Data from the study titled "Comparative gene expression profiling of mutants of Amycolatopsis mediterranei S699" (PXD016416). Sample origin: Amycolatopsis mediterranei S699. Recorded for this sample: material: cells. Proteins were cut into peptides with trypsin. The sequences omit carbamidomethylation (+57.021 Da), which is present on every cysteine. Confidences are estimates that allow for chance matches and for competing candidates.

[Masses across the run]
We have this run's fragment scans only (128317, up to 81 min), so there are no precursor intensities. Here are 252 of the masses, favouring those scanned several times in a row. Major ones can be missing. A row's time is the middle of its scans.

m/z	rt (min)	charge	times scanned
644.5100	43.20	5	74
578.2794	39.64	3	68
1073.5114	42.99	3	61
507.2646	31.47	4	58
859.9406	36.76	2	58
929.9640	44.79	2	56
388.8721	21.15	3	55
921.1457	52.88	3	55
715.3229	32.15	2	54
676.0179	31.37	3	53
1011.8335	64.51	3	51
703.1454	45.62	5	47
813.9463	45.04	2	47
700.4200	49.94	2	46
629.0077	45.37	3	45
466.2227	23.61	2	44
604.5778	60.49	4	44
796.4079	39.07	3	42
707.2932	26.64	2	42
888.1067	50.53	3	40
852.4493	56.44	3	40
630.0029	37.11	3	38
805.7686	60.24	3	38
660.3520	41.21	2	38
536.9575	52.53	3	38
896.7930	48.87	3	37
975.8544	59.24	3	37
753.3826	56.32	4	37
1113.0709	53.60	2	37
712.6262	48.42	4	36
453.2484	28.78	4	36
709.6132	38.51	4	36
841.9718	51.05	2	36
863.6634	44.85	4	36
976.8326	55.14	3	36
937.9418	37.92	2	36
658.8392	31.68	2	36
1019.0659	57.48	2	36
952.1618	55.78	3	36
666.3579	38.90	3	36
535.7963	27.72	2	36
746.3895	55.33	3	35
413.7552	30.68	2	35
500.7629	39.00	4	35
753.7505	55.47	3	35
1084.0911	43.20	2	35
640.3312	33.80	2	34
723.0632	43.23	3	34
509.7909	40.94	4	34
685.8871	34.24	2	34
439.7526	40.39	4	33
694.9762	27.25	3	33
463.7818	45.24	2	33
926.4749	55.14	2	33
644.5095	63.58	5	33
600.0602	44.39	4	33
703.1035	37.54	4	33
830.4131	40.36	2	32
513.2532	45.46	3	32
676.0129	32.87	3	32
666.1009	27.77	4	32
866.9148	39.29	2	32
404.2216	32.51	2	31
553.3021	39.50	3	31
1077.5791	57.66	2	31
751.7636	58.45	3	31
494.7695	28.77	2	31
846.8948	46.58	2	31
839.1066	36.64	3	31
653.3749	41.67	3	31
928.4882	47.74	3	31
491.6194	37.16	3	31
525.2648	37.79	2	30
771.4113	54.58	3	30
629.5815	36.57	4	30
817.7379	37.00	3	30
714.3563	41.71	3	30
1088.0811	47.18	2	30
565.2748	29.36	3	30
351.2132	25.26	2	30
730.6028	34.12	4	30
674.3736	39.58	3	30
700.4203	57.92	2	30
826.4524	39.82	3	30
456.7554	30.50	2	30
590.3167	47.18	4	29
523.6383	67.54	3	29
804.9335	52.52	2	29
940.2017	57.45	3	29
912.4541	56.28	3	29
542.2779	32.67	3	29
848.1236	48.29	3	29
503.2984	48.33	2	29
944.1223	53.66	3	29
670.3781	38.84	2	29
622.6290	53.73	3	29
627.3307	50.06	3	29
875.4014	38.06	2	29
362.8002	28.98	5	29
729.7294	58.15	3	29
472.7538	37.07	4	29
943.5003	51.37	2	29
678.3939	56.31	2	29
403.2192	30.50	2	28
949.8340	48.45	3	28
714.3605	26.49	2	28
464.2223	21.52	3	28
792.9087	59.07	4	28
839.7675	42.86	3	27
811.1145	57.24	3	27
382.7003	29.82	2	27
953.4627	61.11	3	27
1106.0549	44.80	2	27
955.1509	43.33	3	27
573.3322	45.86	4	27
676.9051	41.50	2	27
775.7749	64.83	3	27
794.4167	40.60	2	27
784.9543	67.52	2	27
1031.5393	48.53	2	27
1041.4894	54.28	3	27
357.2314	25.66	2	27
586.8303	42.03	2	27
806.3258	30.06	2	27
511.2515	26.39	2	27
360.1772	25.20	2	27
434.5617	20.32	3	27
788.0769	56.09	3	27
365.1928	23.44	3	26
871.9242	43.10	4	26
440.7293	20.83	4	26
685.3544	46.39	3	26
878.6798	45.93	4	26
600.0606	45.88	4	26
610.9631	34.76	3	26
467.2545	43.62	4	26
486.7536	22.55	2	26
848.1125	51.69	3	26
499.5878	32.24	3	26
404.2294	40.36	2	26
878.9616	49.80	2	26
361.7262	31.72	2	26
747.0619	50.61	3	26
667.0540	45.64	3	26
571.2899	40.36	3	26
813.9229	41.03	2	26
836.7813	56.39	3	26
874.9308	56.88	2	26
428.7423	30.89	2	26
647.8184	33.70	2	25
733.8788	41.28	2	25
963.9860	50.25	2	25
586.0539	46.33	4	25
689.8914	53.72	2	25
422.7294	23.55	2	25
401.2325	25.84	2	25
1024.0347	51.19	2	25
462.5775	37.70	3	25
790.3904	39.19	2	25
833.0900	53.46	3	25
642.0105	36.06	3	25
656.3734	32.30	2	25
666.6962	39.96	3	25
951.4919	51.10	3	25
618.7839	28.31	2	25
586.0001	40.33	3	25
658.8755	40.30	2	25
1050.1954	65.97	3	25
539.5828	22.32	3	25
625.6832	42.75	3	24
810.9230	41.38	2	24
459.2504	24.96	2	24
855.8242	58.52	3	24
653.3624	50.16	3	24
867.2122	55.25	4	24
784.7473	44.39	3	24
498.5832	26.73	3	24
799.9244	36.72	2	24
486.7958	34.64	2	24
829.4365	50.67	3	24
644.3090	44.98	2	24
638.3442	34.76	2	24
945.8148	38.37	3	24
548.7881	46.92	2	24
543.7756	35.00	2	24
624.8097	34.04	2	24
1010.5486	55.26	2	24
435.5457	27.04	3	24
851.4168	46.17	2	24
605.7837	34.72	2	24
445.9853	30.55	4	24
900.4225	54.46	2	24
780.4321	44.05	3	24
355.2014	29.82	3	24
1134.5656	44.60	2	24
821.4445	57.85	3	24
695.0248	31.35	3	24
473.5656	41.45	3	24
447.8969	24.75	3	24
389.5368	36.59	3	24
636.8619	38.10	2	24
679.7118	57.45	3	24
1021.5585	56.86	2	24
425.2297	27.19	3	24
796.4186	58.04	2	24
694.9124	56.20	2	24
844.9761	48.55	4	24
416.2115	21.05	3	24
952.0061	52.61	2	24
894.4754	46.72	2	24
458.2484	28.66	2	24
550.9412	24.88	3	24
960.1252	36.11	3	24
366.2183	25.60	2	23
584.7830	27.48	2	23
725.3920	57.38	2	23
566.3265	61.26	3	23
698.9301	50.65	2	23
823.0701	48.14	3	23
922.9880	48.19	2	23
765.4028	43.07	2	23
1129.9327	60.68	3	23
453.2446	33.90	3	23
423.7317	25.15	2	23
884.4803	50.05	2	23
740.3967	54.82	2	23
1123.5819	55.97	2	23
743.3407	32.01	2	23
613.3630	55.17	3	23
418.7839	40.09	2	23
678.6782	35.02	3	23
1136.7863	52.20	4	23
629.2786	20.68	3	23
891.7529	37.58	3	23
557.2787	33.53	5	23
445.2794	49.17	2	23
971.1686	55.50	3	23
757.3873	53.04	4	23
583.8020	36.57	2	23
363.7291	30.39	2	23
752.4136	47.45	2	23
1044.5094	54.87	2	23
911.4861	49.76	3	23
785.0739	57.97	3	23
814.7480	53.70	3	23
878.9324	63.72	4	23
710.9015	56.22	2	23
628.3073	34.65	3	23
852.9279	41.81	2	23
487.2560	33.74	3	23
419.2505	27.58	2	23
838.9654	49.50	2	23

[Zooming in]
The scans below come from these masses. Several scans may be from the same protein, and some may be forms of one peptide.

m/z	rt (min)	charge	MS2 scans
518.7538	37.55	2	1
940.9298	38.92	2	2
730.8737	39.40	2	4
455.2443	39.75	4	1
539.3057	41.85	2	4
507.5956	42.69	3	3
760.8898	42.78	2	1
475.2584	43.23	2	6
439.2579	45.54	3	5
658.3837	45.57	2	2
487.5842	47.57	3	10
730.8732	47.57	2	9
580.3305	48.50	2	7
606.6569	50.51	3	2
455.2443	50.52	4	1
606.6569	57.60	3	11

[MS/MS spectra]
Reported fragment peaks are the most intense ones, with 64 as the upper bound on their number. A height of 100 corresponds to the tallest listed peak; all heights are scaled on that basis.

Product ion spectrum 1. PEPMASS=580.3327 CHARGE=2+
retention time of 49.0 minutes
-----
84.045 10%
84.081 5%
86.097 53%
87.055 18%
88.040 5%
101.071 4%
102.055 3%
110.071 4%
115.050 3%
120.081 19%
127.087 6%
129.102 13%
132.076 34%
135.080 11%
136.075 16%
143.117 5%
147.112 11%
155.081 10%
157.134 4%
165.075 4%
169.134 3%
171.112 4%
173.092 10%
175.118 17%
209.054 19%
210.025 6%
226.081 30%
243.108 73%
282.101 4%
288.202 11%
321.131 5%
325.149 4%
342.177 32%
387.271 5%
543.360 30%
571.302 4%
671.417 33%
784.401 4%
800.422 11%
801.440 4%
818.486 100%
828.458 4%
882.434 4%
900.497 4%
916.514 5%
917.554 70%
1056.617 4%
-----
Hits:
1. NQVFQGVVIR - 0.99
Source protein: Large ribosomal subunit protein bL19 (rplS, A0A9R0U7B2)
Peak identities:
ion	m/z
Imm-Q-NH3	84.045
Imm-L/I	86.097
a1	87.055
Imm-Q	101.071
Imm-F	120.081
y1	175.118
b2-NH3	226.081
b2	243.108
y2	288.202
b3-NH3	325.149
b3	342.177
y3	387.271
y5	543.360
y6	671.417
y7	818.486
y8	917.554

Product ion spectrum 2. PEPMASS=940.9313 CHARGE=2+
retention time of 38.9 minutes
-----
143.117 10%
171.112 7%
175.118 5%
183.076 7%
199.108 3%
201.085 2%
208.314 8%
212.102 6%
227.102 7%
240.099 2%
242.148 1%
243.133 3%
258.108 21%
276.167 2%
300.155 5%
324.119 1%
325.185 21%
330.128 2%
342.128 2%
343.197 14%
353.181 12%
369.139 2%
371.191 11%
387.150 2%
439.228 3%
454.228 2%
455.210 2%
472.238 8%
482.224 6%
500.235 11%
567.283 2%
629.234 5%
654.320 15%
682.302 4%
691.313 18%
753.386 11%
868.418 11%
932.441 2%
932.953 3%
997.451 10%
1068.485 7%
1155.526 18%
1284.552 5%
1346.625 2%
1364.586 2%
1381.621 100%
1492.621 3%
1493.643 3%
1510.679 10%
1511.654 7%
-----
Hits: unknown

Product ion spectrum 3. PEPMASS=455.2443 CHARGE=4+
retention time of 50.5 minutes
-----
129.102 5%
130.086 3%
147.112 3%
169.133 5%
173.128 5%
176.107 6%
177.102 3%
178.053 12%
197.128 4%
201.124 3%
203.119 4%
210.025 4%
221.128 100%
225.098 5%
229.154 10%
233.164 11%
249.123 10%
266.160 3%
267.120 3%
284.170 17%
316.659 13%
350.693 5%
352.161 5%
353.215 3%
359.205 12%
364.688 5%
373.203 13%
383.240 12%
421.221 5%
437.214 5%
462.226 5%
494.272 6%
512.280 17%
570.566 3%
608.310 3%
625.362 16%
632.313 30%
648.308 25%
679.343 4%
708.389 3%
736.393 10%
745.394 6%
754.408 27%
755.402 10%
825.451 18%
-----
Hits:
1. TFPVHSPNLAEIEVHK - 0.99
Source protein: Large ribosomal subunit protein bL19 (rplS, A0A9R0U7B2)
Peak identities:
ion	m/z
y1-H2O	129.102
y1-NH3	130.086
y1	147.112
int. PV-CO	169.133
int. PV	197.128
a2	221.128
int. HS	225.098
b2	249.123
y2-H2O	266.160
y2	284.170
y3	383.240
int. PVHS	421.221
y4-H2O	494.272
y4	512.280
y5	625.362
int. PVHSPN	632.313
y6-H2O	736.393
y6	754.408
y7	825.451

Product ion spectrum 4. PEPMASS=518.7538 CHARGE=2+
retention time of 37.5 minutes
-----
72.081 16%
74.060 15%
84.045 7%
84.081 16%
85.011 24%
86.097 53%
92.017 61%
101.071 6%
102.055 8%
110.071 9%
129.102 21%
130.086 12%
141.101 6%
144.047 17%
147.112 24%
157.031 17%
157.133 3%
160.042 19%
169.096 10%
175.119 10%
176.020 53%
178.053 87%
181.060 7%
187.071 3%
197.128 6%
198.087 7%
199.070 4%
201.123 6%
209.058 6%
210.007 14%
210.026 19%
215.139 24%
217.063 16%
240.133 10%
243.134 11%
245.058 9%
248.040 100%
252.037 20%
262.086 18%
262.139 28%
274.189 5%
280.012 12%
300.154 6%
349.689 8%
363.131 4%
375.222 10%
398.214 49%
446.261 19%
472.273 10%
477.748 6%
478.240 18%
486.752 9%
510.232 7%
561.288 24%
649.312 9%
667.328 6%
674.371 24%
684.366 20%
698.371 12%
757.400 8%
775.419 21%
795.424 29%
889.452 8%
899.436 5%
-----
Hits:
1. M[Oxidation]NTLDALDK - 0.99
Source protein: Large ribosomal subunit protein bL19 (rplS, A0A9R0U7B2)
Peak identities:
ion	m/z
Imm-T	74.060
Imm-K-NH3	84.081
Imm-L/I	86.097
y1-H2O	129.102
y1-NH3	130.086
y1	147.112
b2-CH4SO	198.087
b2-NH3	245.058
b2	262.086
y2	262.139
int. LDA	300.154
b3	363.131
y3	375.222
y4	446.261
precursor-CH4SO(2+)	486.752
precursor-NH3(2+)	510.232
y5	561.288
y6	674.371
y7-H2O	757.400
y7	775.419
y8	889.452

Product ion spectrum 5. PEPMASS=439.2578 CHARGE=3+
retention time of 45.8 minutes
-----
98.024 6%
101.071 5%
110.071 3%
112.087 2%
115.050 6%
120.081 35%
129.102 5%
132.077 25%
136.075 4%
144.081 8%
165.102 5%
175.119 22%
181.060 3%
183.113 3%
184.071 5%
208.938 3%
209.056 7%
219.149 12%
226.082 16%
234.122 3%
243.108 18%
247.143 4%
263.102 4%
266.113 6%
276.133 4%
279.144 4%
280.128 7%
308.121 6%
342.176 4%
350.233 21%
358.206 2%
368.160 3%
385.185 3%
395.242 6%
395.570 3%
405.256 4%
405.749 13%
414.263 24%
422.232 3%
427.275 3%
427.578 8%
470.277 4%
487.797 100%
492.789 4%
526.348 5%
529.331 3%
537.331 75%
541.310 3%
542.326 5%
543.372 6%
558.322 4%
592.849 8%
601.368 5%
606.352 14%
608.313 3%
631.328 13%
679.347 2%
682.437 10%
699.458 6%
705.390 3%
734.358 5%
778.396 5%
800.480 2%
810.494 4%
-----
Compared with scan 1, the neutral mass is about 156.10 Da heavier. The peaks in common include scan 1's b2, b3 and y1. Moved by the same mass: that scan's y3 to 543.372 (y4 here), y5 to 699.458 (y6 here).
Hits:
1. NQVFQGVVIRR - 0.99
Source protein: Large ribosomal subunit protein bL19 (rplS, A0A9R0U7B2)
Peak identities:
ion	m/z
Imm-Q	101.071
Imm-R-NH3	112.087
Imm-F	120.081
y1	175.119
int. VF-CO	219.149
b2-NH3	226.082
b2	243.108
int. VF	247.143
int. FQ	276.133
b3	342.176
y6(2+)	350.233
y7-NH3(2+)	405.749
y7(2+)	414.263
y3-NH3	427.275
y8(2+)	487.797
y4-NH3	526.348
y9(2+)	537.331
y4	543.372
y10-NH3(2+)	592.849
y6-NH3	682.437
y6	699.458
y7-NH3	810.494

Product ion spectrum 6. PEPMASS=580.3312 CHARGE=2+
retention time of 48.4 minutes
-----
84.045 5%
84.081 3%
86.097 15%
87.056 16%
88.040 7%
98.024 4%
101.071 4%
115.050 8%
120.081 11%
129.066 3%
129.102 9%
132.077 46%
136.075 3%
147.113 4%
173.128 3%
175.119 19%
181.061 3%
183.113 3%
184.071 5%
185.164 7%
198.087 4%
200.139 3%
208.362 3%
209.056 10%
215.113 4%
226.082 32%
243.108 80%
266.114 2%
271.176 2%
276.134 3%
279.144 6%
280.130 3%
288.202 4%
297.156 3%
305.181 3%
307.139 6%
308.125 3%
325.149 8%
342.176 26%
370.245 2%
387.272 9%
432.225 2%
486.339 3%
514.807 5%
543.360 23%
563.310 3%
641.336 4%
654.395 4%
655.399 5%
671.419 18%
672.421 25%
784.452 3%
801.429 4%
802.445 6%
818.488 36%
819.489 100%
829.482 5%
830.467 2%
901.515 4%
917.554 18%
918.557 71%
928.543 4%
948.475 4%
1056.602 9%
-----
The same precursor as scan 1. The peaks in common include scan 1's b3, y1, y2, y3, y5, y6, y7 and y8.
Hits:
1. NQVFQGVVIR - 0.99
Source protein: Large ribosomal subunit protein bL19 (rplS, A0A9R0U7B2)
Peak identities:
ion	m/z
Imm-Q-NH3	84.045
Imm-L/I	86.097
a1	87.056
Imm-Q	101.071
Imm-F	120.081
y1	175.119
a2	215.113
b2-NH3	226.082
b2	243.108
y2-NH3	271.176
int. FQ	276.134
y2	288.202
b3-NH3	325.149
b3	342.176
y3-NH3	370.245
y3	387.272
int. VFQG	432.225
y4	486.339
y5	543.360
y6-NH3	654.395
y6	671.419
y7	818.488
y8	917.554

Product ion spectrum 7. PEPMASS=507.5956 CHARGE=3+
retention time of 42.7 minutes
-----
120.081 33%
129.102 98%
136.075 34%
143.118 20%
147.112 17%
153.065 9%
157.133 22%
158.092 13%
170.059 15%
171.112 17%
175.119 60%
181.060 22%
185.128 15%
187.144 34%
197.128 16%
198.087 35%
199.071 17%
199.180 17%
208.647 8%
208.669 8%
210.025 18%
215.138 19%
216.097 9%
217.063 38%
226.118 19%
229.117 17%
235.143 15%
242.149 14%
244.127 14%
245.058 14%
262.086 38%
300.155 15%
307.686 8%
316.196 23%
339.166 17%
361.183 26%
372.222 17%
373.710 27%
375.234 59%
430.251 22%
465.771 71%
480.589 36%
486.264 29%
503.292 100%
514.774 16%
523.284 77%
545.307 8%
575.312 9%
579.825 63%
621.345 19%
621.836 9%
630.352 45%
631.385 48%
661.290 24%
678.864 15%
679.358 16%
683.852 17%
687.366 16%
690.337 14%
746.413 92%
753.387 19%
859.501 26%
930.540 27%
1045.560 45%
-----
Relative to scan 4, this peptide measures about 484.27 Da heavier. Recurring here: that scan's b2. Moved by the same mass: that scan's y1 to 631.385 (y5 here), y2 to 746.413 (y6 here), y3 to 859.501 (y7 here), y4 to 930.540 (y8 here), y5 to 1045.560 (y9 here).
Hits:
1. M[Oxidation]NTLDALDKQSLR - 0.99
Source protein: Large ribosomal subunit protein bL19 (rplS, A0A9R0U7B2)
Peak identities:
ion	m/z
int. AL-CO	157.133
y1-NH3	158.092
y1	175.119
int. AL	185.128
int. TL-CO	187.144
int. TL-H2O	197.128
b2-CH4SO	198.087
int. TL	215.138
int. NT	216.097
int. LD	229.117
int. DK	244.127
b2-NH3	245.058
b2	262.086
int. LDA	300.155
y5-NH3(2+)	307.686
y5(2+)	316.196
y6(2+)	373.710
y3	375.234
y7(2+)	430.251
y8(2+)	465.771
y4-NH3	486.264
y4	503.292
y9-NH3(2+)	514.774
y9(2+)	523.284
y10(2+)	579.825
y11-H2O(2+)	621.345
y11-NH3(2+)	621.836
y11(2+)	630.352
y5	631.385
y12-NH3(2+)	678.864
y12(2+)	687.366
y6	746.413
y7	859.501
y8	930.540
y9	1045.560

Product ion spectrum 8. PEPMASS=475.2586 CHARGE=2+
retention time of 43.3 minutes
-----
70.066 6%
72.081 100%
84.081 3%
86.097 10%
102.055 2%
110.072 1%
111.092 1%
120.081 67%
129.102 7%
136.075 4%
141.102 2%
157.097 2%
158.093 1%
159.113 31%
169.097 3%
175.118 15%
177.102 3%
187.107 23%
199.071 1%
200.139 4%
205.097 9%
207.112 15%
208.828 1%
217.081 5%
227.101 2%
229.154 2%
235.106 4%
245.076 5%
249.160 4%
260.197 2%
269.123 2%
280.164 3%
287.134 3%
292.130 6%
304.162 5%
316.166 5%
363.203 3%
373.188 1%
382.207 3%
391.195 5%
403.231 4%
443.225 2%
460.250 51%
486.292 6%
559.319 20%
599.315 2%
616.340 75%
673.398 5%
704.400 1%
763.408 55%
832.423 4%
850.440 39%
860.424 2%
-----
Hits:
1. VSFGVGVER - 0.99
Source protein: Large ribosomal subunit protein bL19 (rplS, A0A9R0U7B2)
Peak identities:
ion	m/z
Imm-V	72.081
Imm-E	102.055
Imm-F	120.081
int. GV-CO	129.102
int. GV	157.097
y1-NH3	158.093
a2	159.113
b2-H2O	169.097
y1	175.118
int. FG-CO	177.102
b2	187.107
int. FG	205.097
int. SF-CO	207.112
int. SF	235.106
y5(2+)	280.164
y2-NH3	287.134
int. SFG	292.130
y2	304.162
b3-H2O	316.166
a4	363.203
b4-H2O	373.188
y7(2+)	382.207
b4	391.195
y3	403.231
y4-NH3	443.225
y4	460.250
y5	559.319
y6-NH3	599.315
y6	616.340
y7	763.408
y8-H2O	832.423
y8	850.440

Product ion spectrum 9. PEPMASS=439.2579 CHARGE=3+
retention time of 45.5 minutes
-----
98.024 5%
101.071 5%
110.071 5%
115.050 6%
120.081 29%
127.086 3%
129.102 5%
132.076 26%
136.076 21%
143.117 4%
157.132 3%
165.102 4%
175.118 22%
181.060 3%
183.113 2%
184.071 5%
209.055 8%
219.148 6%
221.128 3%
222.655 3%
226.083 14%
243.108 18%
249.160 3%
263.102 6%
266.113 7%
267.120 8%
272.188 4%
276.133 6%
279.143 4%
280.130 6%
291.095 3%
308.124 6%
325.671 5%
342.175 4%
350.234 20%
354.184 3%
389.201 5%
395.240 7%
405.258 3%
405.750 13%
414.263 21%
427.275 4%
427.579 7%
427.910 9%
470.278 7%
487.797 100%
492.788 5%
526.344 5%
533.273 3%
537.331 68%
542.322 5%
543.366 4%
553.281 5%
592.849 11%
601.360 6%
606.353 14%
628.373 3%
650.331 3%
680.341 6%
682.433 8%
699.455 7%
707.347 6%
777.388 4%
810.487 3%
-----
The same precursor as scan 5 and at about the same time. Shared peaks include that scan's b3, y1, y4, y6, y6(2+), y7(2+), y8(2+) and y9(2+).
Hits:
1. NQVFQGVVIRR - 0.99
Source protein: Large ribosomal subunit protein bL19 (rplS, A0A9R0U7B2)
Peak identities:
ion	m/z
Imm-Q	101.071
Imm-F	120.081
y1	175.118
y3(2+)	222.655
b2-NH3	226.083
b2	243.108
y4(2+)	272.188
int. FQ	276.133
b3	342.175
y6(2+)	350.234
y7-NH3(2+)	405.750
y7(2+)	414.263
y3-NH3	427.275
y8(2+)	487.797
y4-NH3	526.344
y9(2+)	537.331
y4	543.366
y10-NH3(2+)	592.849
y10(2+)	601.360
y6-NH3	682.433
y6	699.455
y7-NH3	810.487

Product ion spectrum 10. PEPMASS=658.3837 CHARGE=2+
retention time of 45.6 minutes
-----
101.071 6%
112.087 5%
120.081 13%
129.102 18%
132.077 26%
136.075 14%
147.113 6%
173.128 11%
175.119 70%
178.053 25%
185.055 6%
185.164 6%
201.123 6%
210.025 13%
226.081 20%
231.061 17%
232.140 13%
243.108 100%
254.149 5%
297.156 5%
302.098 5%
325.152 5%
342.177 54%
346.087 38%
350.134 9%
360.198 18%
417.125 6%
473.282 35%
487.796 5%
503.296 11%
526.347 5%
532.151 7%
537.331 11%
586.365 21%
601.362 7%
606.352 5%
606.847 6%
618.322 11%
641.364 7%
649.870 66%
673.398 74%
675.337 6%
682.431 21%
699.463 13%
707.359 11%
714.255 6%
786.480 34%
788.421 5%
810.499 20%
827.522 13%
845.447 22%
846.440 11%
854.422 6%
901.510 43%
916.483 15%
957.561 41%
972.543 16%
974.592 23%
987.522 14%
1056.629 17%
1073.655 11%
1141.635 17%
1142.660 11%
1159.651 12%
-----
Same neutral mass as scan 9, in a different charge state and at about the same time. The peaks in common include that scan's b2, b3, y1, y6, y8(2+), y9(2+) and y10(2+).
Hits:
1. NQVFQGVVIRR - 0.99
Source protein: Large ribosomal subunit protein bL19 (rplS, A0A9R0U7B2)
Peak identities:
ion	m/z
Imm-Q	101.071
Imm-R-NH3	112.087
Imm-F	120.081
y1	175.119
b2-NH3	226.081
b2	243.108
b3-NH3	325.152
b3	342.177
y8(2+)	487.796
y4-NH3	526.347
y9(2+)	537.331
y10(2+)	601.362
precursor-NH3(2+)	649.870
y6-NH3	682.431
y6	699.463
y7-NH3	810.499
y7	827.522
y8-NH3	957.561
y8	974.592
y9-NH3	1056.629
y9	1073.655
b10	1141.635

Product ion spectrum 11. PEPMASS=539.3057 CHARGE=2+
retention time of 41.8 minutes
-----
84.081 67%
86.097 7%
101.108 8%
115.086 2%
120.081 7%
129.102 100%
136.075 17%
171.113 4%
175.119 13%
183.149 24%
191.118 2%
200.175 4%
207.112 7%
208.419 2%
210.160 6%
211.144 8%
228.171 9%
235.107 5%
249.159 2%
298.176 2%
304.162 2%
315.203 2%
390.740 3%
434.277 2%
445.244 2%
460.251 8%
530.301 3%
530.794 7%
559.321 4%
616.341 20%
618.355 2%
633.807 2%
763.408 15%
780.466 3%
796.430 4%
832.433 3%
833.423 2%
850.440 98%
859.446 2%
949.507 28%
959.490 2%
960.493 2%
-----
Against scan 8, the neutral mass is about 128.09 Da heavier. Recurring here: scan 8's y1, y2, y4, y5, y6, y7 and y8. Moved by the same mass: scan 8's b2 to 315.203 (b3 here).
Hits:
1. KVSFGVGVER - 0.99
Source protein: Large ribosomal subunit protein bL19 (rplS, A0A9R0U7B2)
Peak identities:
ion	m/z
Imm-K-NH3	84.081
a1	101.108
Imm-F	120.081
y1	175.119
a2	200.175
int. SF-CO	207.112
b2-H2O	210.160
b2-NH3	211.144
b2	228.171
int. SF	235.107
b3-NH3	298.176
y2	304.162
b3	315.203
b4-NH3	445.244
y4	460.251
precursor-H2O(2+)	530.301
precursor-NH3(2+)	530.794
y5	559.321
y6	616.341
b6	618.355
y7	763.408
y8-H2O	832.433
y8	850.440
y9	949.507

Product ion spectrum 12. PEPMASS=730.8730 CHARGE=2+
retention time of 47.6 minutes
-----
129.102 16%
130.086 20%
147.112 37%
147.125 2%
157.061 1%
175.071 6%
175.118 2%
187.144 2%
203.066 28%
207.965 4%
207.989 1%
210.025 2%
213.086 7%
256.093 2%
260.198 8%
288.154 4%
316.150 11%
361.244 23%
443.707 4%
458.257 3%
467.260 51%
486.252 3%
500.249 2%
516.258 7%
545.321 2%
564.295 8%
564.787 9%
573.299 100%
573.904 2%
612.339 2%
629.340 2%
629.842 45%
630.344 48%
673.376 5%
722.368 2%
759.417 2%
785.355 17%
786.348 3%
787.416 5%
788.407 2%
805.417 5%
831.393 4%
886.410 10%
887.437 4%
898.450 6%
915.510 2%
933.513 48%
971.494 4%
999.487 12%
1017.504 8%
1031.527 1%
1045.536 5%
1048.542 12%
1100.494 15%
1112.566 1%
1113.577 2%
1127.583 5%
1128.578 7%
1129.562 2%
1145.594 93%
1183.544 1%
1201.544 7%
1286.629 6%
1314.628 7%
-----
Hits:
1. SDIPDFRPGDTLK - 0.99
Source protein: Large ribosomal subunit protein bL19 (rplS, A0A9R0U7B2)
Peak identities:
ion	m/z
y1-H2O	129.102
y1-NH3	130.086
y1	147.112
a2	175.071
b2	203.066
int. PD	213.086
y2	260.198
a3	288.154
b3	316.150
y3	361.244
y4-H2O	458.257
y8(2+)	467.260
int. PDFR	516.258
y10-H2O(2+)	564.295
y10-NH3(2+)	564.787
y10(2+)	573.299
y6-H2O	612.339
y11(2+)	629.842
y6	630.344
b7	831.393
y8-H2O	915.510
y8	933.513
y9	1048.542
b10	1100.494
y10-H2O	1127.583
y10-H2O+i	1128.578
y10	1145.594
b11-H2O	1183.544
b11	1201.544
a12	1286.629
b12	1314.628

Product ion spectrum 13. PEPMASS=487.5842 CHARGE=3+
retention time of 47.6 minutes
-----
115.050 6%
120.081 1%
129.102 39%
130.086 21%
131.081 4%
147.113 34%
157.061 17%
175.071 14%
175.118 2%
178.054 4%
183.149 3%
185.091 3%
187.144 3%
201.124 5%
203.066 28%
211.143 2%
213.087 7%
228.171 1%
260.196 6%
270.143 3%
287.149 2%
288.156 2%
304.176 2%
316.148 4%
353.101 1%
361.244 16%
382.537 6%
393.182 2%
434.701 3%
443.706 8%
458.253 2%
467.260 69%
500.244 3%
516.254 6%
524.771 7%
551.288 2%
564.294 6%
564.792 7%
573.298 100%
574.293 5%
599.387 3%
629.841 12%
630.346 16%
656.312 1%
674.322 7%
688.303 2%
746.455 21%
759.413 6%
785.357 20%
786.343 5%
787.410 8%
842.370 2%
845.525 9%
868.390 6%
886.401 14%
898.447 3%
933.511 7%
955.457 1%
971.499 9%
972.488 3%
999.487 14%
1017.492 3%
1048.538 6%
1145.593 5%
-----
Same neutral mass as scan 12, in a different charge state and at about the same time. Shared peaks include scan 12's y3, y6, y8, y8(2+), y9, y10, y10(2+) and y11(2+).
Hits:
1. SDIPDFRPGDTLK - 0.99
Source protein: Large ribosomal subunit protein bL19 (rplS, A0A9R0U7B2)
Peak identities:
ion	m/z
Imm-F	120.081
y1-H2O	129.102
y1-NH3	130.086
y1	147.113
a2	175.071
int. IP-CO	183.149
int. PD-CO	185.091
b2	203.066
int. IP	211.143
int. PD	213.087
y2	260.196
a3	288.156
int. FR	304.176
b3	316.148
y3	361.244
y10(3+)	382.537
int. FRPG	458.253
y8(2+)	467.260
y9-NH3(2+)	516.254
y9(2+)	524.771
y10-H2O(2+)	564.294
y10-H2O(2+)+i	564.792
y10(2+)	573.298
y11(2+)	629.841
y6	630.346
y8	933.511
y9	1048.538
y10	1145.593

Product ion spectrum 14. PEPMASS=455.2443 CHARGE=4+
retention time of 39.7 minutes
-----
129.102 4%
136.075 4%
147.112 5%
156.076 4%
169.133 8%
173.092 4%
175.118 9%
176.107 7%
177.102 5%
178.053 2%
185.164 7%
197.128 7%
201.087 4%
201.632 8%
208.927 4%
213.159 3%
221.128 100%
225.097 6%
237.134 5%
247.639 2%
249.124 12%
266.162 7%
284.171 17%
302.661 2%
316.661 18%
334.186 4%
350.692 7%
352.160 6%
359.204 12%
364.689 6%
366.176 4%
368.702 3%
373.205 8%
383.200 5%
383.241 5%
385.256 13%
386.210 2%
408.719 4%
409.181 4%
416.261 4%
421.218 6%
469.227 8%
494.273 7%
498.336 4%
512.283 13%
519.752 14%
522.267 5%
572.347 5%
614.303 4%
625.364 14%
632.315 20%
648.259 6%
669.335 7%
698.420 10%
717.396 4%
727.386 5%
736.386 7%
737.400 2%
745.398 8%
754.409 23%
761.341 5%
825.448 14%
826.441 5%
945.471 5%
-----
Same precursor as scan 3, but 11 min earlier. Recurring here: scan 3's b2, y1, y2, y3, y4, y5, y6 and y7.
Hits:
1. TFPVHSPNLAEIEVHK - 0.99
Source protein: Large ribosomal subunit protein bL19 (rplS, A0A9R0U7B2)
Peak identities:
ion	m/z
y1-H2O	129.102
y1	147.112
int. PV-CO	169.133
int. AE-CO	173.092
int. PV	197.128
int. AE	201.087
a2	221.128
int. HS	225.097
int. VH	237.134
y4-H2O(2+)	247.639
b2	249.124
y2-H2O	266.162
y2	284.171
int. PVH	334.186
int. EVH	366.176
y6-H2O(2+)	368.702
y3	383.241
int. PVHS	421.218
y4-H2O	494.273
y4	512.283
y5	625.364
int. PVHSPN	632.315
b6	669.335
y6	754.409
y7	825.448

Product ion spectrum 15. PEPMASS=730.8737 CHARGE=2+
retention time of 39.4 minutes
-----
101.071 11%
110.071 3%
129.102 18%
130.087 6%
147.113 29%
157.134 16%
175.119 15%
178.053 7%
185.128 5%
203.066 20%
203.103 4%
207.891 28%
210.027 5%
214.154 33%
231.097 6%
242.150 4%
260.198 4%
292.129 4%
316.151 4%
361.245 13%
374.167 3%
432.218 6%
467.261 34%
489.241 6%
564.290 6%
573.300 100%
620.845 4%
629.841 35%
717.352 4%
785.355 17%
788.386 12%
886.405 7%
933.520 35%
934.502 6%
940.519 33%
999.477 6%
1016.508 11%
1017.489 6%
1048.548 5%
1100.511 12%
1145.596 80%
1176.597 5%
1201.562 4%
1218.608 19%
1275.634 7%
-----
Same precursor as scan 12, but 8 min earlier. Shared peaks include scan 12's y2, y3, y8, y8(2+), y9, y10, y10(2+) and y11(2+).
Hits:
1. SDIPDFRPGDTLK - 0.99
Source protein: Large ribosomal subunit protein bL19 (rplS, A0A9R0U7B2)
Peak identities:
ion	m/z
y1-H2O	129.102
y1-NH3	130.087
y1	147.113
b2	203.066
y2	260.198
b3	316.151
y3	361.245
y8(2+)	467.261
y10-H2O(2+)	564.290
y10(2+)	573.300
y11-H2O(2+)	620.845
y11(2+)	629.841
y8	933.520
y9	1048.548
b10	1100.511
y10	1145.596
b11	1201.562

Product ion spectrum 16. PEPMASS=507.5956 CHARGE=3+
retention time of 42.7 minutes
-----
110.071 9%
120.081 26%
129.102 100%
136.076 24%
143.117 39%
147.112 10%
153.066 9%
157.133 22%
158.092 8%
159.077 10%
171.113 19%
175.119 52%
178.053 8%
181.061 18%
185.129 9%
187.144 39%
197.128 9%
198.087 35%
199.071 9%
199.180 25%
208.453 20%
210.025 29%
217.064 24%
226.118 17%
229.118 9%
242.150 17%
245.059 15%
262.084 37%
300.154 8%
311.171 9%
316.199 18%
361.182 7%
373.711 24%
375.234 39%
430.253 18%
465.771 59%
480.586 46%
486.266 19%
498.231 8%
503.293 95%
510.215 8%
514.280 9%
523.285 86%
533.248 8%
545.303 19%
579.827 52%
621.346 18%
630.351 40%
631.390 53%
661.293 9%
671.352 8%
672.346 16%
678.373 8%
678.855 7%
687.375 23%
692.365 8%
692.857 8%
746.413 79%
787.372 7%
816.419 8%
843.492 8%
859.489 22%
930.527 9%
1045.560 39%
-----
The same precursor as scan 7 and at about the same time. Shared peaks include scan 7's y7(2+), y8, y8(2+), y9, y9(2+), y10(2+), y11(2+) and y12(2+).
Hits:
1. M[Oxidation]NTLDALDKQSLR - 0.99
Source protein: Large ribosomal subunit protein bL19 (rplS, A0A9R0U7B2)
Peak identities:
ion	m/z
int. AL-CO	157.133
y1-NH3	158.092
y1	175.119
int. AL	185.129
b2-CH4SO	198.087
int. LD	229.118
b2-NH3	245.059
b2	262.084
int. LDA	300.154
y5(2+)	316.199
y6(2+)	373.711
y3	375.234
y7(2+)	430.253
y8(2+)	465.771
y4-NH3	486.266
y4	503.293
y9-H2O(2+)	514.280
y9(2+)	523.285
y10(2+)	579.827
y11-H2O(2+)	621.346
y11(2+)	630.351
y5	631.390
y12-H2O(2+)	678.373
y12-NH3(2+)	678.855
y12(2+)	687.375
y6	746.413
y8	930.527
y9	1045.560

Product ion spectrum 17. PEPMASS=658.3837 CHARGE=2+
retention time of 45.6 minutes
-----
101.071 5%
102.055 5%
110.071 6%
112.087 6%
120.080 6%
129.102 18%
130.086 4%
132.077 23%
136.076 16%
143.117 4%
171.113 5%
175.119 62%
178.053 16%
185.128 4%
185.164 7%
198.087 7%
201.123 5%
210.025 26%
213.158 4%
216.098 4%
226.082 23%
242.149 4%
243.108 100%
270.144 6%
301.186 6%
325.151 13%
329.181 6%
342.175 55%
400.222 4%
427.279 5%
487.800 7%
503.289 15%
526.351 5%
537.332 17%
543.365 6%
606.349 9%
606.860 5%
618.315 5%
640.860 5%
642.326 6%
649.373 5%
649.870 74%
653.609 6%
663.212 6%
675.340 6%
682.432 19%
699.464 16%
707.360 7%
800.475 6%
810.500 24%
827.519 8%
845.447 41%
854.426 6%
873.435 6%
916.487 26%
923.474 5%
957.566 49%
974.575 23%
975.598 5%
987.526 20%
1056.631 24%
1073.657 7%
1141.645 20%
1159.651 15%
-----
Same precursor as scan 10 and at about the same time. The peaks in common include that scan's b3, b10, y1, y6, y7, y8(2+), y9 and y9(2+).
Hits:
1. NQVFQGVVIRR - 0.99
Source protein: Large ribosomal subunit protein bL19 (rplS, A0A9R0U7B2)
Peak identities:
ion	m/z
Imm-Q	101.071
Imm-R-NH3	112.087
Imm-F	120.080
y1	175.119
int. VI-CO	185.164
int. VI	213.158
b2-NH3	226.082
b2	243.108
b3-NH3	325.151
b3	342.175
y3-NH3	427.279
y8(2+)	487.800
y4-NH3	526.351
y9(2+)	537.332
y4	543.365
precursor-H2O(2+)	649.373
precursor-NH3(2+)	649.870
y6-NH3	682.432
y6	699.464
y7-NH3	810.500
y7	827.519
y8-NH3	957.566
y9-NH3	1056.631
y9	1073.657
b10	1141.645

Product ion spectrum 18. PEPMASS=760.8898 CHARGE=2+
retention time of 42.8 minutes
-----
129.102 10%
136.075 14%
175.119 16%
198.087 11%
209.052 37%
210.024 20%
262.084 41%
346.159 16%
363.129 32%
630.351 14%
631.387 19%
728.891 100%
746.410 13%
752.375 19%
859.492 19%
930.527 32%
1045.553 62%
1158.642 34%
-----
Same neutral mass as scan 7, at another charge and at about the same time. Recurring here: scan 7's b2, y1, y5, y6, y7, y8, y9 and y11(2+).
Hits:
1. M[Oxidation]NTLDALDKQSLR - 0.99
Source protein: Large ribosomal subunit protein bL19 (rplS, A0A9R0U7B2)
Peak identities:
ion	m/z
y1	175.119
b2-CH4SO	198.087
b2	262.084
b3	363.129
y11(2+)	630.351
y5	631.387
precursor-CH4SO(2+)	728.891
y6	746.410
precursor-NH3(2+)	752.375
y7	859.492
y8	930.527
y9	1045.553
y10	1158.642

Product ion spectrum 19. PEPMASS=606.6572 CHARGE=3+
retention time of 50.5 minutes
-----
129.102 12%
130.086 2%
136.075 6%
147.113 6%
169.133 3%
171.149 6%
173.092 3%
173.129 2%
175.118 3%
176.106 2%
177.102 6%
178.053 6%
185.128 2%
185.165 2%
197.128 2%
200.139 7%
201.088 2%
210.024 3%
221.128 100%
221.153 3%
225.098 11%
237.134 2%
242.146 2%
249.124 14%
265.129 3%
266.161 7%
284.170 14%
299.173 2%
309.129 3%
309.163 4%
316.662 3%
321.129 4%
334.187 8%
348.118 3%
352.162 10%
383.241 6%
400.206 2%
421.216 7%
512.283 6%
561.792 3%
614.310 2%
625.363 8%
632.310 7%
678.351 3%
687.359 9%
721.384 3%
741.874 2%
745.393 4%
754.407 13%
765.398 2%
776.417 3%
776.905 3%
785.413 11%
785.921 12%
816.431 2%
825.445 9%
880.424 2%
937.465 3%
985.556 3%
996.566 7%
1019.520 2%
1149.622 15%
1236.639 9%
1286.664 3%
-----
The same neutral mass as scan 3, in a different charge state and at about the same time. Recurring here: scan 3's b2, y1, y2, y3, y4, y5, y6 and y7.
Hits:
1. TFPVHSPNLAEIEVHK - 0.99
Source protein: Large ribosomal subunit protein bL19 (rplS, A0A9R0U7B2)
Peak identities:
ion	m/z
y1-H2O	129.102
y1-NH3	130.086
y1	147.113
int. PV-CO	169.133
int. AE-CO	173.092
int. LA	185.128
int. PV	197.128
int. AE	201.088
a2	221.128
int. HS	225.098
int. VH	237.134
b2	249.124
y2-H2O	266.161
y2	284.170
int. PVH	334.187
y3	383.241
int. PVHS	421.216
y4	512.283
y5	625.363
int. PVHSPN	632.310
y12-H2O(2+)	678.351
y12(2+)	687.359
y6	754.407
y14-H2O(2+)	776.417
y14-NH3(2+)	776.905
y14(2+)	785.413
y14(2+)+i	785.921
y7	825.445
b8	880.424
y10	1149.622
y11	1236.639

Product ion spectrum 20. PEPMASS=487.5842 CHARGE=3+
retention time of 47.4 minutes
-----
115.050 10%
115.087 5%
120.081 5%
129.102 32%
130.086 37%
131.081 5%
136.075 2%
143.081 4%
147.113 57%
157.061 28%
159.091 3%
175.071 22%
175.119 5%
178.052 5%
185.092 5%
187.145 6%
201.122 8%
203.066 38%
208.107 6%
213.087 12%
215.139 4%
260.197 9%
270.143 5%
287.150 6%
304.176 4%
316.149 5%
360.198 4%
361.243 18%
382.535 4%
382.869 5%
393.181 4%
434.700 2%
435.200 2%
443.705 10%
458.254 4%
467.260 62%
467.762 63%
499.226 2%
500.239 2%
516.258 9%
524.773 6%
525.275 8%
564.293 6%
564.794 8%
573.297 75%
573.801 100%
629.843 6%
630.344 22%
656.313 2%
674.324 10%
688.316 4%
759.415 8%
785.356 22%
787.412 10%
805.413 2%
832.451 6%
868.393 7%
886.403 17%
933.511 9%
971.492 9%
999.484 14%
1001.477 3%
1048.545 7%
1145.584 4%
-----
The same precursor as scan 13 and at about the same time. Recurring here: that scan's y8, y8(2+), y9, y9(2+), y10, y10(2+), y10(3+) and y11(2+).
Hits:
1. SDIPDFRPGDTLK - 0.99
Source protein: Large ribosomal subunit protein bL19 (rplS, A0A9R0U7B2)
Peak identities:
ion	m/z
Imm-F	120.081
y1-H2O	129.102
y1-NH3	130.086
y1	147.113
a2	175.071
int. PD-CO	185.092
int. TL-CO	187.145
b2	203.066
int. PD	213.087
int. TL	215.139
y2	260.197
int. FR	304.176
b3	316.149
y3	361.243
y10(3+)	382.535
y10(3+)+i	382.869
y8(2+)	467.260
y8(2+)+i	467.762
int. PDFR	516.258
y9(2+)	524.773
y9(2+)+i	525.275
y10-H2O(2+)	564.293
y10(2+)	573.297
y10(2+)+i	573.801
y11(2+)	629.843
y6	630.344
y8	933.511
y9	1048.545
y10	1145.584

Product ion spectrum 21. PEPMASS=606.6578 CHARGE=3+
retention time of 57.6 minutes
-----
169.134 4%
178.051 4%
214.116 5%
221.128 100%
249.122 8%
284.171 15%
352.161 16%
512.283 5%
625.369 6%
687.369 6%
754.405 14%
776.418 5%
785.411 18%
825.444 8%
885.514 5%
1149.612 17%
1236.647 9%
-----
The same precursor as scan 19, but 7 min later. The peaks in common include that scan's y4, y5, y6, y7, y10, y11, y12(2+) and y14(2+).
Hits:
1. TFPVHSPNLAEIEVHK - 0.99
Source protein: Large ribosomal subunit protein bL19 (rplS, A0A9R0U7B2)
Peak identities:
ion	m/z
a2	221.128
b2	249.122
y2	284.171
y4	512.283
y5	625.369
y12(2+)	687.369
y6	754.405
y14-H2O(2+)	776.418
y14(2+)	785.411
y7	825.444
y10	1149.612
y11	1236.647

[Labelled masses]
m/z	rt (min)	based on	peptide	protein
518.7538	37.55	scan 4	M[Oxidation]NTLDALDK	rplS
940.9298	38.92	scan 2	unknown	-
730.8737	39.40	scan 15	SDIPDFRPGDTLK	rplS
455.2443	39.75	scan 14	TFPVHSPNLAEIEVHK	rplS
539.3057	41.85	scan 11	KVSFGVGVER	rplS
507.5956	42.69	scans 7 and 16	M[Oxidation]NTLDALDKQSLR	rplS
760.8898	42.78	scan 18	M[Oxidation]NTLDALDKQSLR	rplS
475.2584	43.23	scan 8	VSFGVGVER	rplS
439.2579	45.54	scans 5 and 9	NQVFQGVVIRR	rplS
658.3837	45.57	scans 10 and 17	NQVFQGVVIRR	rplS
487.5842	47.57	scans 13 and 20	SDIPDFRPGDTLK	rplS
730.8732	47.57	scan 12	SDIPDFRPGDTLK	rplS
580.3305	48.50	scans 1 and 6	NQVFQGVVIR	rplS
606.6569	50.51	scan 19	TFPVHSPNLAEIEVHK	rplS
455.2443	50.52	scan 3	TFPVHSPNLAEIEVHK	rplS
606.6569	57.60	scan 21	TFPVHSPNLAEIEVHK	rplS

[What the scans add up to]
- Scans 1, 3, 4, 5, 6, 7, 8, 9, 10, 11, 12, 13, 14, 15, 16, 17, 18, 19, 20 and 21: 8 peptides of Large ribosomal subunit protein bL19 (rplS, A0A9R0U7B2). These scans cover residues 1-26, 39-49 and 62-87 of its 122 residues.